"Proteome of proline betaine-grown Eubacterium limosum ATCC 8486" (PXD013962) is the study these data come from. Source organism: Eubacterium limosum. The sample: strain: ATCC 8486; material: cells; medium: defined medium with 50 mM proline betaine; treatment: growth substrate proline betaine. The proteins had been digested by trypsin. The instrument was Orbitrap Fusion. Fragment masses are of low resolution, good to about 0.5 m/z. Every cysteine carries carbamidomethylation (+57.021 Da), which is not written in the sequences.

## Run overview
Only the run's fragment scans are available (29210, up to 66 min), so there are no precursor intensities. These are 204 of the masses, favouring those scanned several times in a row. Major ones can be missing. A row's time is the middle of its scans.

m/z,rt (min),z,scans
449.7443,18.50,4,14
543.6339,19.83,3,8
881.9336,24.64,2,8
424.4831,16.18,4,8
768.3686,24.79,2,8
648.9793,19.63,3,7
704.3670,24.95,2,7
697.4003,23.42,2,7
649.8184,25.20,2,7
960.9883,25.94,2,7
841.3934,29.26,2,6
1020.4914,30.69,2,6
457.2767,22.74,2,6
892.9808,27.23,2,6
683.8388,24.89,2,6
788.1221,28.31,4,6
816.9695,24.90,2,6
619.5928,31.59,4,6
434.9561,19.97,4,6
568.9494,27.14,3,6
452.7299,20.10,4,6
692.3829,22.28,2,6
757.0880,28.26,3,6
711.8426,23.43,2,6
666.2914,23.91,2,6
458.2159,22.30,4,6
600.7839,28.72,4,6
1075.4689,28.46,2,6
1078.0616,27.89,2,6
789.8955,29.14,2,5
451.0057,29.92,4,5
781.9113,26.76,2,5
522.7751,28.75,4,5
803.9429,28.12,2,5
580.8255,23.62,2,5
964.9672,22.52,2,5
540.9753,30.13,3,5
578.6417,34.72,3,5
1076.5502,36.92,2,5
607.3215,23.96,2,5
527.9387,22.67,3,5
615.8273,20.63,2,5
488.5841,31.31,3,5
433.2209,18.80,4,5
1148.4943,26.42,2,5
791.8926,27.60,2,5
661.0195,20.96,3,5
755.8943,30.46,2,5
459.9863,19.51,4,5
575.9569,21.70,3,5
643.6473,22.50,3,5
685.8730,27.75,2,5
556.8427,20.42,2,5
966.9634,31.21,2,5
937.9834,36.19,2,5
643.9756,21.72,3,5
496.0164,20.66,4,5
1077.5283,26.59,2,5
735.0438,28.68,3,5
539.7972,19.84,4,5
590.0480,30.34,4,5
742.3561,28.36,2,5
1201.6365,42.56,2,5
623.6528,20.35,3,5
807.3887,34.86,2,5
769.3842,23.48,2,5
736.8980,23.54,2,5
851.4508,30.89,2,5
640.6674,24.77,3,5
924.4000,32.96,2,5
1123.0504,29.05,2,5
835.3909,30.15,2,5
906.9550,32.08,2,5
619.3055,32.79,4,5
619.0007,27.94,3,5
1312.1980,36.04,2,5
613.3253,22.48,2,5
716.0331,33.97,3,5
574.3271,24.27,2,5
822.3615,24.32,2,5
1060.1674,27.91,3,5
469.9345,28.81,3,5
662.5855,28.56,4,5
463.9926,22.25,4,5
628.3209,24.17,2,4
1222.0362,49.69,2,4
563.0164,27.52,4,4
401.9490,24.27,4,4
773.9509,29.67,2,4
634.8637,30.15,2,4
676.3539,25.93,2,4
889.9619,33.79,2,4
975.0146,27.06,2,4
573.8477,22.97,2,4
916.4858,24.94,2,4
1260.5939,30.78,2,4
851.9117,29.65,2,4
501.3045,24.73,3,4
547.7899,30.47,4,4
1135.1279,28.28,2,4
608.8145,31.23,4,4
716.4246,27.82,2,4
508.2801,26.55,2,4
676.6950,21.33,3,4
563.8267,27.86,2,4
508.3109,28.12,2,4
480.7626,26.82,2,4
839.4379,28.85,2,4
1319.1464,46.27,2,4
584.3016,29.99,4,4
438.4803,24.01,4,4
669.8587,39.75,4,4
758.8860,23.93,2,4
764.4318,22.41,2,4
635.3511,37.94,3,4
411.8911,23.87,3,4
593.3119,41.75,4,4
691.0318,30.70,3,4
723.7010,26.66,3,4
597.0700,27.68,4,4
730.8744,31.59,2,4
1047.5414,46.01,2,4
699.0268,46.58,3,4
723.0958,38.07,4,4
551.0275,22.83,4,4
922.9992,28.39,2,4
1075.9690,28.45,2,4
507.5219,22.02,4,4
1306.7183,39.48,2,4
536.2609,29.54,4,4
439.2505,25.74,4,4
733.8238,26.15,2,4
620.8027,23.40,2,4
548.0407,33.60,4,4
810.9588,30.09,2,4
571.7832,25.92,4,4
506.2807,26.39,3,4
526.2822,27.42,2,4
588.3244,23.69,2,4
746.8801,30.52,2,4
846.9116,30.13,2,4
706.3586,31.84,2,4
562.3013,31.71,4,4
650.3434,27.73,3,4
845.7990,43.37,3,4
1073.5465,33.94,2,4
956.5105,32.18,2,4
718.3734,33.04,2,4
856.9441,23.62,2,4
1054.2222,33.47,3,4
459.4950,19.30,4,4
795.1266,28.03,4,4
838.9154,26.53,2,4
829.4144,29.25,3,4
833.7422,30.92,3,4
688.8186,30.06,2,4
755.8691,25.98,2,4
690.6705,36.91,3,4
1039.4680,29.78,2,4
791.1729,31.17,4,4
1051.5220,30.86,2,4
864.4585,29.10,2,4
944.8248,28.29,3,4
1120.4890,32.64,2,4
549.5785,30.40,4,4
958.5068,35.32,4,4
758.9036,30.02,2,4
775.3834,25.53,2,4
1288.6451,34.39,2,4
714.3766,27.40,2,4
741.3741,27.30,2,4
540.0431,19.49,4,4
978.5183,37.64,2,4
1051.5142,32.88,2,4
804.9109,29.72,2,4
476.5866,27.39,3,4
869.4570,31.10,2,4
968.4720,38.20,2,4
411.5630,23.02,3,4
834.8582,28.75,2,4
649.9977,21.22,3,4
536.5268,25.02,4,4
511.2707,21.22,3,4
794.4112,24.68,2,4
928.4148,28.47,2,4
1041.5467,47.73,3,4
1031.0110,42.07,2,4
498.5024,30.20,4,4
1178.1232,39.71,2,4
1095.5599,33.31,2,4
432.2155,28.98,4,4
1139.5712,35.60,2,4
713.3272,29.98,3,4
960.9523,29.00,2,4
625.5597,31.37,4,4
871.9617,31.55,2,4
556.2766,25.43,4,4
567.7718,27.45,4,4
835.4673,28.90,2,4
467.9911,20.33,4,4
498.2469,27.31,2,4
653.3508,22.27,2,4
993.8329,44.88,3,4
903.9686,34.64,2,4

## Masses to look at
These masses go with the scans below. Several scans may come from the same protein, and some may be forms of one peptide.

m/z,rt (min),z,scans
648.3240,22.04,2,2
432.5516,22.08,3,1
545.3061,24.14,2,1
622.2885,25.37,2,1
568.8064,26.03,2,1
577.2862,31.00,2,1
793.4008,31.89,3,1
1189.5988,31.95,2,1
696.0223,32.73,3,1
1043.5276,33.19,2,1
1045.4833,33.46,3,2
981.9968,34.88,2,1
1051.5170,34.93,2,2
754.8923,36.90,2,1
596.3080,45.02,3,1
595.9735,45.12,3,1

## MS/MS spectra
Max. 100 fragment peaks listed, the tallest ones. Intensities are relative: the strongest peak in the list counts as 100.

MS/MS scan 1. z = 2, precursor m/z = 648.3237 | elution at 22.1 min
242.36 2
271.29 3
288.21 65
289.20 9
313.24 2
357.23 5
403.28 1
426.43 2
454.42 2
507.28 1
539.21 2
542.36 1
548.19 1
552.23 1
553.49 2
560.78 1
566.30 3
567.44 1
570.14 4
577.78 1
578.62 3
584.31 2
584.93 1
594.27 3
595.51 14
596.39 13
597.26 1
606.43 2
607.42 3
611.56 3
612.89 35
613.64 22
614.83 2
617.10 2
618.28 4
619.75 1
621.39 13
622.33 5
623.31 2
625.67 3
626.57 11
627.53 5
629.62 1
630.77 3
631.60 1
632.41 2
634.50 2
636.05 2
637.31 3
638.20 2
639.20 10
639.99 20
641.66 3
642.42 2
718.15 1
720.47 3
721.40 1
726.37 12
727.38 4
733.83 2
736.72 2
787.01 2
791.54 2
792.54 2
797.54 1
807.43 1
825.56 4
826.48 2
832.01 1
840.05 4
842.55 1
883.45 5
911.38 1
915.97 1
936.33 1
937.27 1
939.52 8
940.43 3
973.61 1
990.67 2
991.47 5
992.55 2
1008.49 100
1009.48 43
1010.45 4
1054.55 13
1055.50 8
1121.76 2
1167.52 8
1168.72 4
Suggested sequence: KLDNVCYDIR (prob. 99%)
Matched peaks: 271.29 -> y2-NH3+; 288.21 -> y2+; 357.23 -> b3+; 566.30 -> y4+; 567.44 -> y4+ iso1; 584.31 -> y9++; 639.20 -> parent-H2O++; 726.37 -> y5+; 727.38 -> y5+ iso1; 825.56 -> y6+; 826.48 -> y6+ iso1; 939.52 -> y7+; 940.43 -> y7+ iso1; 991.47 -> b8-NH3+; 992.55 -> b8-NH3+ iso1; 1008.49 -> b8+; 1009.48 -> b8+ iso1; 1054.55 -> y8+; 1055.50 -> y8+ iso1; 1167.52 -> y9+; 1168.72 -> y9+ iso1

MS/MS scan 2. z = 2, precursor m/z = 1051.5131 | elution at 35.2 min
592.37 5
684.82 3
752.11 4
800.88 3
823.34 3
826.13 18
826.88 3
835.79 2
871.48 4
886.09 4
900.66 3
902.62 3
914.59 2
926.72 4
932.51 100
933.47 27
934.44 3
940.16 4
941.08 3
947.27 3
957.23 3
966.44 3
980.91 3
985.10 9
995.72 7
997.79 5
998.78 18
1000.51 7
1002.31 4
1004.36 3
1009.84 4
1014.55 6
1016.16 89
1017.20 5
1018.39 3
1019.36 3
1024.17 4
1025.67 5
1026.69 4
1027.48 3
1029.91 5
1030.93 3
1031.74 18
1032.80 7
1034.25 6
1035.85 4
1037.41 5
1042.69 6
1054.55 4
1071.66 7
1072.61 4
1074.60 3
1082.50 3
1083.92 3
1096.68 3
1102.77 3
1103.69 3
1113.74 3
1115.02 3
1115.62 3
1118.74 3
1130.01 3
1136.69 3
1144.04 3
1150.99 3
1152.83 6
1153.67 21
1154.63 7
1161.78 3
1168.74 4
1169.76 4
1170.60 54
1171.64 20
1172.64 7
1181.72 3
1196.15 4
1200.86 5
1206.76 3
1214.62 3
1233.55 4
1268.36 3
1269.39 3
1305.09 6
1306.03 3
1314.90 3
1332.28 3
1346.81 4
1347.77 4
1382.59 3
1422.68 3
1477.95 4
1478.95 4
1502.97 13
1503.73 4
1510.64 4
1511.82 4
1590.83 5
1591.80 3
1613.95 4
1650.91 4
Suggested sequence: GNINILMDEAVPGWSADTAK (prob. 99%)
Matched peaks: 592.37 -> y6+; 871.48 -> b8+; 932.51 -> y9+; 933.47 -> y9+ iso1; 1000.51 -> b9+; 1031.74 -> y10+; 1032.80 -> y10+ iso1; 1054.55 -> b10-NH3+; 1071.66 -> b10+; 1072.61 -> b10+ iso1; 1153.67 -> b11-NH3+; 1154.63 -> b11-NH3+ iso1; 1170.60 -> b11+; 1171.64 -> b11+ iso1; 1214.62 -> y12-NH3+; 1590.83 -> y15+; 1591.80 -> y15+ iso1; 1650.91 -> b16-H2O+

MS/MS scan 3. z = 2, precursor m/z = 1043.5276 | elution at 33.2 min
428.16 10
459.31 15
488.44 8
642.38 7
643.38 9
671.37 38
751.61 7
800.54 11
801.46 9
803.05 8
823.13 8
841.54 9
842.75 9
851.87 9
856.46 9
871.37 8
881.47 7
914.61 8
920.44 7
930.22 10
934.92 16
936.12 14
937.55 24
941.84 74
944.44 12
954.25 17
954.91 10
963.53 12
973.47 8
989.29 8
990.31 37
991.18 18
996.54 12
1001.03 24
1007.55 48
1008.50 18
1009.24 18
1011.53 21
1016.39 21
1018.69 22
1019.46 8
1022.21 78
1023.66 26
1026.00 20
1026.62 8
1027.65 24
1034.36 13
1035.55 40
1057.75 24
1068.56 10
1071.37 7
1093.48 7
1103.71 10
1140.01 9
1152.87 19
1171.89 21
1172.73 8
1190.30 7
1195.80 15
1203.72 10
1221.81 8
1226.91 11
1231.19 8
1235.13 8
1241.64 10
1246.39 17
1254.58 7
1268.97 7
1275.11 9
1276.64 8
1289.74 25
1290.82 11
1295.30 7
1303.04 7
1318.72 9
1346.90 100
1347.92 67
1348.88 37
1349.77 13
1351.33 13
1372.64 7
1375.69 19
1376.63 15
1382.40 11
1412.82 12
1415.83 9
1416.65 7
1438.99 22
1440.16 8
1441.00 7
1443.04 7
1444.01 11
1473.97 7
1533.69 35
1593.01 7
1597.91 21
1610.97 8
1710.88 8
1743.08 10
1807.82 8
Suggested sequence: VLLVQGTGFNWAEPDHFR (prob. 90%)
Matched peaks: 459.31 -> y3+; 671.37 -> y5+; 751.61 -> b8-NH3+; 800.54 -> y6+; 871.37 -> y7+; 937.55 -> y16++; 1011.53 -> b10-H2O+; 1057.75 -> y8+; 1318.72 -> y10+; 1375.69 -> y11+; 1376.63 -> y11+ iso1; 1415.83 -> b13+; 1416.65 -> b13+ iso1; 1533.69 -> y13+; 1610.97 -> b15-NH3+

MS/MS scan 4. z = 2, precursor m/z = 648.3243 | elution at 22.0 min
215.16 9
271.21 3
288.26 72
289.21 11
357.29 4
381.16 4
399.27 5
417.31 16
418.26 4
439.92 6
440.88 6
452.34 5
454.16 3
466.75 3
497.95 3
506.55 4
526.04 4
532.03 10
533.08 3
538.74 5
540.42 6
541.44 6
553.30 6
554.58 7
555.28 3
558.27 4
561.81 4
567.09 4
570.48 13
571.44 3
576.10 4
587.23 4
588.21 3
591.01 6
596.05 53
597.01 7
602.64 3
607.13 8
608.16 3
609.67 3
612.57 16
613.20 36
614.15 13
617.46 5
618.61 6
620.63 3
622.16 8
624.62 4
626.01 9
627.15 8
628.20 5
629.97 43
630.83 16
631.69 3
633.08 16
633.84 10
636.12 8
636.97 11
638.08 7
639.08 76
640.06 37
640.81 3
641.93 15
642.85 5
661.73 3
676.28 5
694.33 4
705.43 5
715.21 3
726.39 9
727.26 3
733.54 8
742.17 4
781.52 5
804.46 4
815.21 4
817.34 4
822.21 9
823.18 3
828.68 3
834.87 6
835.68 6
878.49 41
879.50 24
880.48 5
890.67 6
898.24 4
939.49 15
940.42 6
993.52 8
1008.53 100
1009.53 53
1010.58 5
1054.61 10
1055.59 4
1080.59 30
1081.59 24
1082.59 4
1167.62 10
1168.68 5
The same precursor as scan 1 and at about the same time. Recurring here: scan 1's b3+, b8+, y2+, y5+, y7+, y8+ and y9+.
Suggested sequence: KLDNVCYDIR (prob. 95%)
Matched peaks: 271.21 -> y2-NH3+; 288.26 -> y2+; 357.29 -> b3+; 570.48 -> b5+; 571.44 -> b5+ iso1; 639.08 -> parent-H2O++; 726.39 -> y5+; 727.26 -> y5+ iso1; 939.49 -> y7+; 940.42 -> y7+ iso1; 1008.53 -> b8+; 1009.53 -> b8+ iso1; 1054.61 -> y8+; 1055.59 -> y8+ iso1; 1167.62 -> y9+; 1168.68 -> y9+ iso1

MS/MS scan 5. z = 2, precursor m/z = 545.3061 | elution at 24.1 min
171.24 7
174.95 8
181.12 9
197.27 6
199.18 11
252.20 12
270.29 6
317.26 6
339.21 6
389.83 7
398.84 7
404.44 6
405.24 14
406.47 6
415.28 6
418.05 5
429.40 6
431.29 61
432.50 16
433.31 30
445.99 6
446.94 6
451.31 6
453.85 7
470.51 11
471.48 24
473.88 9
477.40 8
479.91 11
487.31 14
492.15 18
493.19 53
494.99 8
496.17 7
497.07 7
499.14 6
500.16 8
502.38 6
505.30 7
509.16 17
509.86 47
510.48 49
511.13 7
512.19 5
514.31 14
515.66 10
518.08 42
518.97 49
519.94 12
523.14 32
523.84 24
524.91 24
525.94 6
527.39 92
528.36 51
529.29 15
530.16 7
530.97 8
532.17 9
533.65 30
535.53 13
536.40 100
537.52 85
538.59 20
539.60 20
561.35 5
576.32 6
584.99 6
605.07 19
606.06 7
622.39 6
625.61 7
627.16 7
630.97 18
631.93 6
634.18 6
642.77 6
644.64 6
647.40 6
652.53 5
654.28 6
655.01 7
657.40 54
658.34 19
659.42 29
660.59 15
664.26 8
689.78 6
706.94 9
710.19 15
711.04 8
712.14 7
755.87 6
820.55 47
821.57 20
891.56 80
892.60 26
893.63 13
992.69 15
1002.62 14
Suggested sequence: not identified

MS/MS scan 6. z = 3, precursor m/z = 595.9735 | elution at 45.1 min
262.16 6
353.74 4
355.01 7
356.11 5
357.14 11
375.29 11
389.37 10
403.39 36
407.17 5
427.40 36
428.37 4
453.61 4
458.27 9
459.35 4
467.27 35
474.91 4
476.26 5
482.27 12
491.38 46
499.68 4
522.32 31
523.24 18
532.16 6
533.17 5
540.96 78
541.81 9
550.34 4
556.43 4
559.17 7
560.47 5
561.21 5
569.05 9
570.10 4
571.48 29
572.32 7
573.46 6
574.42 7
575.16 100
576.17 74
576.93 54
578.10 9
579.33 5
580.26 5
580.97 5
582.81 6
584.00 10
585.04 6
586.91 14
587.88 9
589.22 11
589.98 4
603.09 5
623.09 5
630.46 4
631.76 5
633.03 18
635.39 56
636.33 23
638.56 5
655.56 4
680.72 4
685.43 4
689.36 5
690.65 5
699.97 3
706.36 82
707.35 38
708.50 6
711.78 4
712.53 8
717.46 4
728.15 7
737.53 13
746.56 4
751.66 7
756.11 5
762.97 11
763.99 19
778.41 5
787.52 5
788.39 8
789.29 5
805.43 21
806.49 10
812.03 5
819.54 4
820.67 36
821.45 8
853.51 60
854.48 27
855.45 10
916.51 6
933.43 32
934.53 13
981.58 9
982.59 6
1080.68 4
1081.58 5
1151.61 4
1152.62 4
Suggested sequence: FNITDDVQFALDFLK (prob. 99%)
Matched peaks: 262.16 -> b2+; 357.14 -> b3-H2O+; 375.29 -> b3+; 389.37 -> y3-H2O+; 403.39 -> b7++; 427.40 -> y7++; 458.27 -> b4-H2O+ or b8-H2O++; 467.27 -> b8++; 476.26 -> b4+; 482.27 -> y8-H2O++; 491.38 -> y8++; 522.32 -> y4+; 540.96 -> y9++ or b9++; 633.03 -> b11++; 635.39 -> y5+; 636.33 -> y5+ iso1; 762.97 -> y13++; 763.99 -> b13++; 788.39 -> b7-NH3+; 789.29 -> b7-NH3+ iso1; 805.43 -> b7+; 806.49 -> b7+ iso1; 820.67 -> b14++; 853.51 -> y7+; 854.48 -> y7+ iso1; 933.43 -> b8+; 934.53 -> b8+ iso1; 981.58 -> y8+; 982.59 -> y8+ iso1; 1080.68 -> y9+; 1151.61 -> b10+

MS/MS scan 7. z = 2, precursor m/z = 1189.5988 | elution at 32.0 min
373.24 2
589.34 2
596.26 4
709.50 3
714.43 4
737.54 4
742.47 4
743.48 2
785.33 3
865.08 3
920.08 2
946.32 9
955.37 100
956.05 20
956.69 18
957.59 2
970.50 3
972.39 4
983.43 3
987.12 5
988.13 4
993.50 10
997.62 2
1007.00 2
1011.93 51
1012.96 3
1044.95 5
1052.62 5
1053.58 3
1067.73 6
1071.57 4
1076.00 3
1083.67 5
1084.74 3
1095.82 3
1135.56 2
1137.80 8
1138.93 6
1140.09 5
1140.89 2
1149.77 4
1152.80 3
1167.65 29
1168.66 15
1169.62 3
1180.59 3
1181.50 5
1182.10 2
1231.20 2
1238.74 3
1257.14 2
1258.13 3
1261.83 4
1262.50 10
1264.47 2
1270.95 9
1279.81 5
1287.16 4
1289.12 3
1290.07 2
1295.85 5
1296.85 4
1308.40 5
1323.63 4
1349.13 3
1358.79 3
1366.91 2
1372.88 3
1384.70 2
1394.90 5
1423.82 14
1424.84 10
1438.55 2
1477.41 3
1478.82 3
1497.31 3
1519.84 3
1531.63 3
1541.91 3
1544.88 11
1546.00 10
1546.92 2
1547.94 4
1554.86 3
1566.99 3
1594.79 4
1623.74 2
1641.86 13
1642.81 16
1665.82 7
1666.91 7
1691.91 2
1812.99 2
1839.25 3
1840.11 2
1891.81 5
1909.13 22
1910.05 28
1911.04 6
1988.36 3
Suggested sequence: LNEIPGISCVKPDGALYCFPK (prob. 99%)
Matched peaks: 373.24 -> y3-H2O+; 709.50 -> a7+; 714.43 -> y5+; 737.54 -> b7+; 946.32 -> y17-H2O++; 955.37 -> y8+ or y17++; 956.69 -> a9+; 1011.93 -> y18++; 1052.62 -> y9-H2O+; 1083.67 -> b10+; 1084.74 -> b10+ iso1; 1167.65 -> y10+; 1168.66 -> y10+ iso1; 1295.85 -> y11+; 1296.85 -> y11+ iso1; 1394.90 -> y12+; 1423.82 -> b13+; 1424.84 -> b13+ iso1; 1554.86 -> y13+; 1641.86 -> y14+; 1642.81 -> y14+ iso1; 1909.13 -> y17+; 1910.05 -> y17+ iso1

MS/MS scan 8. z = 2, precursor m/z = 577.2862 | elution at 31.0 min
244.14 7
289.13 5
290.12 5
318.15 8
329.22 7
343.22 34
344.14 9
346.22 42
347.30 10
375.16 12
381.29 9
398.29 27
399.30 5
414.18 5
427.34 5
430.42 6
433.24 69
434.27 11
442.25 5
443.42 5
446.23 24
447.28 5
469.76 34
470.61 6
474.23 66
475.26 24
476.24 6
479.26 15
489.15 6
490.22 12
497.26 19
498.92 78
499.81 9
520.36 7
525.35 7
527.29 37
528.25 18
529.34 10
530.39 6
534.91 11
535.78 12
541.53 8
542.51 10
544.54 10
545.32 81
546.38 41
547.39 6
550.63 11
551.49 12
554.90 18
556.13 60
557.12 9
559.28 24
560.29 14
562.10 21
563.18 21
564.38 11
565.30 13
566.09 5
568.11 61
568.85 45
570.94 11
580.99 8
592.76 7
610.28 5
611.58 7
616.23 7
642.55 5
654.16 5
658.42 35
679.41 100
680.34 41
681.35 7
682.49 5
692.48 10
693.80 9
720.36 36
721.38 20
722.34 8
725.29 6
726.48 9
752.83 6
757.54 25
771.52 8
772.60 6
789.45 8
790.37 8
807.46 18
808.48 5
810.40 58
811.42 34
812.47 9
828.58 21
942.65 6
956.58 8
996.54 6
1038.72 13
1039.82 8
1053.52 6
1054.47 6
Suggested sequence: VGWMVFSGNR as its M+1 isotope (prob. 99%)
Matched peaks: 289.13 -> y2+; 329.22 -> y3-NH3+; 343.22 -> b3+; 346.22 -> y3+; 433.24 -> y4+; 434.27 -> y4+ iso1; 446.23 -> a4+; 474.23 -> b4+; 475.26 -> b4+ iso1; 498.92 -> y8++; 527.29 -> y9++; 568.11 -> parent-H2O++; 679.41 -> y6+; 680.34 -> y6+ iso1; 720.36 -> b6+; 721.38 -> b6+ iso1; 789.45 -> b7-H2O+; 807.46 -> b7+; 808.48 -> b7+ iso1; 810.40 -> y7+; 811.42 -> y7+ iso1; 996.54 -> y8+; 1053.52 -> y9+

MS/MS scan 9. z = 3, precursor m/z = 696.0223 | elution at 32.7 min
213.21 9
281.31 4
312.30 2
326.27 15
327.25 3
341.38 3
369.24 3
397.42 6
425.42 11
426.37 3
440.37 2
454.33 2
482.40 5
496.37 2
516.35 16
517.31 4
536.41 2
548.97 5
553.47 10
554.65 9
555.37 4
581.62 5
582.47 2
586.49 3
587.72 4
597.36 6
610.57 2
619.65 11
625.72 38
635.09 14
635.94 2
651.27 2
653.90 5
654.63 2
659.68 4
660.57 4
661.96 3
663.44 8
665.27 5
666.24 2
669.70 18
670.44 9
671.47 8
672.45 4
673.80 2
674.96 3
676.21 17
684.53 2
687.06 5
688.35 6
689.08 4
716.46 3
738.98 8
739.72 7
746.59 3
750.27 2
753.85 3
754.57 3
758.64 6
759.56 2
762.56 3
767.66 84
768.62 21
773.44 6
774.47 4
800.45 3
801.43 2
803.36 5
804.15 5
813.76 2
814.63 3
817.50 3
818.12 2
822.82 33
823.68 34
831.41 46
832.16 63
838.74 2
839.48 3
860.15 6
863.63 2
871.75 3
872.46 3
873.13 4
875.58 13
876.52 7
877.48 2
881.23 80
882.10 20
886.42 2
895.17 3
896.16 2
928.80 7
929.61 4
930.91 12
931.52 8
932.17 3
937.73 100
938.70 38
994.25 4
Suggested sequence: VLLVQGTGFNWAEPDHFR (prob. 99%)
Matched peaks: 213.21 -> b2+; 326.27 -> b3+; 425.42 -> b4+; 426.37 -> b4+ iso1; 536.41 -> b5-NH3+; 553.47 -> b5+; 625.72 -> y16+++; 635.09 -> b12-H2O++; 688.35 -> y11++; 767.66 -> y13++; 800.45 -> y6+; 831.41 -> y14++; 881.23 -> y15++; 937.73 -> y16++

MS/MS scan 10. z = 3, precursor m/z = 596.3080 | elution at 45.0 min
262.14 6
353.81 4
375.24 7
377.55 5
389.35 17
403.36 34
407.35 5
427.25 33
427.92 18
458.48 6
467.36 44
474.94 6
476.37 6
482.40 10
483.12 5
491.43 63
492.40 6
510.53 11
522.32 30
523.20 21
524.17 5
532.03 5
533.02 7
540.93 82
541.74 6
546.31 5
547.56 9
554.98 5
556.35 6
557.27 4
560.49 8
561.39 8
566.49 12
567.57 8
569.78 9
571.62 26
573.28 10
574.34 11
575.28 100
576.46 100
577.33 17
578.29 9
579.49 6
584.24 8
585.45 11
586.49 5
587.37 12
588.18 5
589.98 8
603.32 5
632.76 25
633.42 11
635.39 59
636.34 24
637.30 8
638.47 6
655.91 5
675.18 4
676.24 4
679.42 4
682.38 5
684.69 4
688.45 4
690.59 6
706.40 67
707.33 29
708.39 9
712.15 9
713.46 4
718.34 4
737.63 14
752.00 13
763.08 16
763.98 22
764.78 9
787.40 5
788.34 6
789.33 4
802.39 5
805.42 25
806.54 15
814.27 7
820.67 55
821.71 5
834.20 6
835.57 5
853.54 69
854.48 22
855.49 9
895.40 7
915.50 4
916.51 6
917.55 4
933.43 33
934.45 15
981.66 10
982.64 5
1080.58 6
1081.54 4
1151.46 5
Suggested sequence: FNITDDVQFALDFLK as its M+1 isotope (prob. 99%)
Matched peaks: 262.14 -> b2+; 375.24 -> b3+; 389.35 -> y3-H2O+; 403.36 -> b7++; 407.35 -> y3+; 427.25 -> y7++; 467.36 -> b8++; 476.37 -> b4+; 482.40 -> y8-H2O++; 491.43 -> y8++; 522.32 -> y4+; 540.93 -> y9++ or b9++; 573.28 -> b5-H2O+; 574.34 -> b5-NH3+; 576.46 -> b10++; 632.76 -> b11++; 635.39 -> y5+; 636.34 -> y5+ iso1; 655.91 -> y11++; 763.08 -> y13++; 763.98 -> b13++; 787.40 -> b7-H2O+; 805.42 -> b7+; 806.54 -> b7+ iso1; 820.67 -> b14++; 853.54 -> y7+; 854.48 -> y7+ iso1; 933.43 -> b8+; 934.45 -> b8+ iso1; 981.66 -> y8+; 982.64 -> y8+ iso1

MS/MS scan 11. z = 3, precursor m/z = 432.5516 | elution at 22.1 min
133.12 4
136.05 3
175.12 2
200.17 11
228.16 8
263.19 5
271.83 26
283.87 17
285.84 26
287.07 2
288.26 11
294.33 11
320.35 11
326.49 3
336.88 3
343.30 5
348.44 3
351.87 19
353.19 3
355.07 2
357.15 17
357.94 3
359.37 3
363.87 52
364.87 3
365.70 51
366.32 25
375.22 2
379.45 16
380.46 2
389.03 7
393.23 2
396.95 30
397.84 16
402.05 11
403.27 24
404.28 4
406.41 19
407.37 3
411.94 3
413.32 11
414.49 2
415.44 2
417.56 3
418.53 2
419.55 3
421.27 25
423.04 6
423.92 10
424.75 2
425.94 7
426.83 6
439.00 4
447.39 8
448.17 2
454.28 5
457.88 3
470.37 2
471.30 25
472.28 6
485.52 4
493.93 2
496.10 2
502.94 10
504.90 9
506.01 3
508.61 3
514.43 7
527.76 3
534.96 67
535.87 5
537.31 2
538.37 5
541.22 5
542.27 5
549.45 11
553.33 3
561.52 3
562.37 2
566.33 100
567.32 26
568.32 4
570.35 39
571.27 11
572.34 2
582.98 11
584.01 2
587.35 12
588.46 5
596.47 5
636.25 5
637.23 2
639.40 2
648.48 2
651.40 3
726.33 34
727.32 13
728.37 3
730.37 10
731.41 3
Same neutral mass as scan 1, in a different charge state and at about the same time. Recurring here: scan 1's b3+, y2+, y4+ and y5+.
Suggested sequence: KLDNVCYDIR (prob. 99%)
Matched peaks: 136.05 -> immonium Y; 175.12 -> y1+; 283.87 -> y4++; 285.84 -> b5++; 288.26 -> y2+; 357.15 -> b3+; 363.87 -> y5++; 365.70 -> b6++; 403.27 -> y3+; 404.28 -> y3+ iso1; 413.32 -> y6++; 447.39 -> b7++; 471.30 -> b4+; 472.28 -> b4+ iso1; 504.90 -> b8++; 566.33 -> y4+; 567.32 -> y4+ iso1; 570.35 -> b5+; 571.27 -> b5+ iso1; 726.33 -> y5+; 727.32 -> y5+ iso1; 730.37 -> b6+; 731.41 -> b6+ iso1

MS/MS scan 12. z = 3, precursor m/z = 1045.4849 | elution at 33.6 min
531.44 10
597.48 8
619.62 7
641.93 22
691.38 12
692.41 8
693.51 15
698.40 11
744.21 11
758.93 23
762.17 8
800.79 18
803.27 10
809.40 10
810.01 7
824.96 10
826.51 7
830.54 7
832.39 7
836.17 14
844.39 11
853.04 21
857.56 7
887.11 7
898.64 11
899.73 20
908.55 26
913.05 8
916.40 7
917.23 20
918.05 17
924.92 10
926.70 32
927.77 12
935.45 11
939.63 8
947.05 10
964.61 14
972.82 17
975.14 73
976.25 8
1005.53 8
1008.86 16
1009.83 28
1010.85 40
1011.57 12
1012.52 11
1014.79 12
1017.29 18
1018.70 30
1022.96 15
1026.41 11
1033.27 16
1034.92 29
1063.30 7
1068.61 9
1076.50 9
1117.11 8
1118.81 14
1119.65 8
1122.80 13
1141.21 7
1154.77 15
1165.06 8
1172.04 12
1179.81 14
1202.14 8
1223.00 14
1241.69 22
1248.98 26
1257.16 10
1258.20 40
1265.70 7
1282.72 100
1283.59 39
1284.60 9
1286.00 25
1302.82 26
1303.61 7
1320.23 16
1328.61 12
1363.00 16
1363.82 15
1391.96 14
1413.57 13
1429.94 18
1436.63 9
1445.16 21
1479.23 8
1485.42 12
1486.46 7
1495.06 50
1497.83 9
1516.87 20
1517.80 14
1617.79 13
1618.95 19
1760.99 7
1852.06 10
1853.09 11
Suggested sequence: not identified

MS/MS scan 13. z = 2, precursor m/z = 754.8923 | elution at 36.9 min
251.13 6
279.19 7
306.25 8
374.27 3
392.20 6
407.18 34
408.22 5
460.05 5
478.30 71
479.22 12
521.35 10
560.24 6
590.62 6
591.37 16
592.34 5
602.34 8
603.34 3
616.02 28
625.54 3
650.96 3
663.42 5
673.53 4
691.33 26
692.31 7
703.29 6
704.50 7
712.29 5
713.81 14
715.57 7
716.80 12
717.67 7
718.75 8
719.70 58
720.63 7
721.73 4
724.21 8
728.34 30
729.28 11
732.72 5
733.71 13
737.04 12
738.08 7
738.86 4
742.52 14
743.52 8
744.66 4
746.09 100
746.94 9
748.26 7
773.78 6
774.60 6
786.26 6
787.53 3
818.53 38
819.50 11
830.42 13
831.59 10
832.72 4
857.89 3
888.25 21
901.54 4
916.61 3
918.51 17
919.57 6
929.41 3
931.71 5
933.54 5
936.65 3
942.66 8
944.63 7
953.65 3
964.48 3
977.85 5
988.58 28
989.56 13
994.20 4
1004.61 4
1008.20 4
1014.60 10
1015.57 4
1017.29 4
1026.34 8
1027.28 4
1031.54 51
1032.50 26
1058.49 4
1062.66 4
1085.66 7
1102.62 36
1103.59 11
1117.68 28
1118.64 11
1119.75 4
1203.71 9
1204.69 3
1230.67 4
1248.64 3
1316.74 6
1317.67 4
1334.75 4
Suggested sequence: DYIEGINLLATMR (prob. 99%)
Matched peaks: 251.13 -> a2+; 279.19 -> b2+; 306.25 -> y2+; 374.27 -> b3-H2O+; 392.20 -> b3+; 407.18 -> y3+; 408.22 -> y3+ iso1; 478.30 -> y4+; 479.22 -> y4+ iso1; 521.35 -> b4+; 560.24 -> b5-H2O+; 591.37 -> y5+; 592.34 -> y5+ iso1; 616.02 -> y11++; 691.33 -> b6+; 692.31 -> b6+ iso1; 704.50 -> y6+; 746.09 -> parent-H2O++; 818.53 -> y7+; 819.50 -> y7+ iso1; 901.54 -> b8-NH3+; 918.51 -> b8+; 919.57 -> b8+ iso1; 988.58 -> y9+; 989.56 -> y9+ iso1; 1014.60 -> b9-NH3+; 1015.57 -> b9-NH3+ iso1; 1031.54 -> b9+; 1032.50 -> b9+ iso1; 1085.66 -> b10-NH3+; 1102.62 -> b10+; 1103.59 -> b10+ iso1; 1117.68 -> y10+; 1118.64 -> y10+ iso1; 1203.71 -> b11+; 1204.69 -> b11+ iso1; 1230.67 -> y11+; 1316.74 -> b12-H2O+; 1334.75 -> b12+

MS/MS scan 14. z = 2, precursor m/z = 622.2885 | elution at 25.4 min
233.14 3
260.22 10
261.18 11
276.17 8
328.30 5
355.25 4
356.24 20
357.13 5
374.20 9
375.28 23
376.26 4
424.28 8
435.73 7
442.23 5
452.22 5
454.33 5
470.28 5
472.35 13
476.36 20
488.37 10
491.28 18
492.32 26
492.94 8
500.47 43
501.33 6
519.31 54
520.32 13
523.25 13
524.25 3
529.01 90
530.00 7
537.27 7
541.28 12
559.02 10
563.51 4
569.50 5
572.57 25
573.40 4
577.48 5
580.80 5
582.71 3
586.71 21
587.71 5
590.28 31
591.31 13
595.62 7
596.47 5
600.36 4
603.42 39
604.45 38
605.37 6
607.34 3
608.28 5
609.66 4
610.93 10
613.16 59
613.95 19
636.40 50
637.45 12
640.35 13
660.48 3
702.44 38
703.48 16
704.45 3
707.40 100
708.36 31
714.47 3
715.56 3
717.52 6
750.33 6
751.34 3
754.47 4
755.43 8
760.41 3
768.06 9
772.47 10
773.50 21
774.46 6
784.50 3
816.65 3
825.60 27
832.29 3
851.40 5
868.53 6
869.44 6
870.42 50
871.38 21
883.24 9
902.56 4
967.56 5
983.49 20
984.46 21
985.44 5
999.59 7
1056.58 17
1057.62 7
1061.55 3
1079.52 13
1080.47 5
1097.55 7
Suggested sequence: QDMTVYMDLK (prob. 95%)
Matched peaks: 260.22 -> y2+; 375.28 -> y3+ or b3+; 476.36 -> b4+; 488.37 -> y4-H2O+; 613.16 -> parent-H2O++; 983.49 -> y8-NH3+; 984.46 -> b8+; 985.44 -> b8+ iso1; 1079.52 -> b9-H2O+

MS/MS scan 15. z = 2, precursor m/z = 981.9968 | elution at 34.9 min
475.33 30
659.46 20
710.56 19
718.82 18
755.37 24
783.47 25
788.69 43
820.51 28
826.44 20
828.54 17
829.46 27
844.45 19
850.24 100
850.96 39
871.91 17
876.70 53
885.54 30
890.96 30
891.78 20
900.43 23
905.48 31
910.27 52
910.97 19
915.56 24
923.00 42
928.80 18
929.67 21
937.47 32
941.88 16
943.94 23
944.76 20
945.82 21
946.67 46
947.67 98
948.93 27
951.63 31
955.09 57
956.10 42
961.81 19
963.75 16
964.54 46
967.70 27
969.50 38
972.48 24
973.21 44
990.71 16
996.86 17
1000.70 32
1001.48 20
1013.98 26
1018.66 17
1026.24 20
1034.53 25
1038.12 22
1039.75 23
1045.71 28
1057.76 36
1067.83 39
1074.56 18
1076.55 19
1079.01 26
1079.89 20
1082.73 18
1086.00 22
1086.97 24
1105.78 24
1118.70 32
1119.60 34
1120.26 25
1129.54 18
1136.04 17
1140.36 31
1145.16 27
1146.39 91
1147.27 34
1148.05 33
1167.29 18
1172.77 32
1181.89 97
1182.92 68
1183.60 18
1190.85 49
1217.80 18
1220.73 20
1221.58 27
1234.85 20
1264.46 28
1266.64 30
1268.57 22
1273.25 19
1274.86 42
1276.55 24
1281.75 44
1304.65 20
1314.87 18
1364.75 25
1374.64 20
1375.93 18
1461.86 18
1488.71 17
Suggested sequence: ESVDASALAETTEALNTLK (prob. 90%)
Matched peaks: 475.33 -> y4+; 659.46 -> y6+; 755.37 -> b8-H2O+; 788.69 -> y7+; 826.44 -> b9-H2O+; 844.45 -> b9+; 973.21 -> parent-H2O++; 990.71 -> y9+; 1074.56 -> b11+; 1119.60 -> y10+; 1190.85 -> y11+; 1304.65 -> b13+; 1461.86 -> y14+; 1488.71 -> b15+

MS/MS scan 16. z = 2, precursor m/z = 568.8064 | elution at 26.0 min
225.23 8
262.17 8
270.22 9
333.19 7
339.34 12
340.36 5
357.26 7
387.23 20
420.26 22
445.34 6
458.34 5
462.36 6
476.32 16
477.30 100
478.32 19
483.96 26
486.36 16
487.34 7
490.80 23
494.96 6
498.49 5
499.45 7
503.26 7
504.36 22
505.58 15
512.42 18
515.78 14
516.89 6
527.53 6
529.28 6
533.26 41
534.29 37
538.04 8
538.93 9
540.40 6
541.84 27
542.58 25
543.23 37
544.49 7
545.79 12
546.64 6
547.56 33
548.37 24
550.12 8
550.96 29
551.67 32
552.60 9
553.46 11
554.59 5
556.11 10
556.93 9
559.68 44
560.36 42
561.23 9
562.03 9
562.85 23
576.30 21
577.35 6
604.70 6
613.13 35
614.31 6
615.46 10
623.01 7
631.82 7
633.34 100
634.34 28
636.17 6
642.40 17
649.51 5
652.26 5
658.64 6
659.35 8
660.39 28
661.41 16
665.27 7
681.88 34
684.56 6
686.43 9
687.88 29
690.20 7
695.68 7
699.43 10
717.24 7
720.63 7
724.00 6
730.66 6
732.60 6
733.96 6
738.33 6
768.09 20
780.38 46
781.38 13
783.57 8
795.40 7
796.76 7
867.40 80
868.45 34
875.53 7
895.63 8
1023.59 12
Suggested sequence: IGVSFGVGSASR (prob. 99%)
Matched peaks: 262.17 -> y2+; 270.22 -> b3+; 333.19 -> y3+; 357.26 -> b4+; 420.26 -> y4+; 476.32 -> a5+; 477.30 -> y5+; 478.32 -> y5+ iso1; 483.96 -> y10++; 486.36 -> b5-H2O+; 487.34 -> b5-H2O+ iso1; 504.36 -> b5+; 512.42 -> y11++; 559.68 -> parent-H2O++; 576.30 -> y6+; 577.35 -> y6+ iso1; 633.34 -> y7+; 634.34 -> y7+ iso1; 642.40 -> b7-H2O+; 660.39 -> b7+; 661.41 -> b7+ iso1; 699.43 -> b8-H2O+; 780.38 -> y8+; 781.38 -> y8+ iso1; 867.40 -> y9+; 868.45 -> y9+ iso1; 875.53 -> b10+; 1023.59 -> y11+

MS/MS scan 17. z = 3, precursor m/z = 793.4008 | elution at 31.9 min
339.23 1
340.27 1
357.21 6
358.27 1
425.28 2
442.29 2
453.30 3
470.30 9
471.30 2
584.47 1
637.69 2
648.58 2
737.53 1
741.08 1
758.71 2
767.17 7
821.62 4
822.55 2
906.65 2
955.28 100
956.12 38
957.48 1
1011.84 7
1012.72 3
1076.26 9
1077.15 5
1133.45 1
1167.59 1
Suggested sequence: LNEIPGISCVKPDGALYCFPK (prob. 99%)
Matched peaks: 357.21 -> b3+; 358.27 -> b3+ iso1; 453.30 -> b4-NH3+; 470.30 -> b4+; 471.30 -> b4+ iso1; 821.62 -> y14++; 955.28 -> y17++ or y8+; 1011.84 -> y18++; 1076.26 -> y19++; 1167.59 -> y10+

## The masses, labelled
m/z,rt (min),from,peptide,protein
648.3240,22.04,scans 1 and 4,KLDNVCYDIR,alanine transaminase (A0AAC9QUW8)
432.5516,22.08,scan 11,KLDNVCYDIR,alanine transaminase (A0AAC9QUW8)
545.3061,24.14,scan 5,unlabelled,-
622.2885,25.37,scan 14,QDMTVYMDLK,Sugar ABC transporter (A0AAC9QW14)
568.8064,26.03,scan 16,IGVSFGVGSASR,Sugar ABC transporter (A0AAC9QW14)
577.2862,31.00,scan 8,VGWMVFSGNR as its M+1 isotope,alanine transaminase (A0AAC9QUW8)
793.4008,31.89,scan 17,LNEIPGISCVKPDGALYCFPK,alanine transaminase (A0AAC9QUW8)
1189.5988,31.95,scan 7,LNEIPGISCVKPDGALYCFPK,alanine transaminase (A0AAC9QUW8)
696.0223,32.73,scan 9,VLLVQGTGFNWAEPDHFR,alanine transaminase (A0AAC9QUW8)
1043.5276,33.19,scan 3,VLLVQGTGFNWAEPDHFR,alanine transaminase (A0AAC9QUW8)
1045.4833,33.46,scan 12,unlabelled,-
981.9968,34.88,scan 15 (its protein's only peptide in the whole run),ESVDASALAETTEALNTLK,Nuclease SbcCD subunit C (A0ABT5UNZ2) (rests on one peptide)
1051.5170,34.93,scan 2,GNINILMDEAVPGWSADTAK,Sugar ABC transporter (A0AAC9QW14)
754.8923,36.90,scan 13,DYIEGINLLATMR,alanine transaminase (A0AAC9QUW8)
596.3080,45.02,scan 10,FNITDDVQFALDFLK as its M+1 isotope,alanine transaminase (A0AAC9QUW8)
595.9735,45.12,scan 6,FNITDDVQFALDFLK,alanine transaminase (A0AAC9QUW8)

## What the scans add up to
- Scans 1, 3, 4, 6, 7, 8, 9, 10, 11, 13 and 17: 6 peptides of alanine transaminase (B2M23_13150, A0AAC9QUW8). These scans cover residues 9-18, 249-258, 263-275, 317-337, 343-357 and 361-378 of its 405 residues.
- Scans 2, 14 and 16: 3 peptides of Sugar ABC transporter (B2M23_15045, A0AAC9QW14). These scans cover residues 30-41, 180-199 and 260-269 of its 335 residues.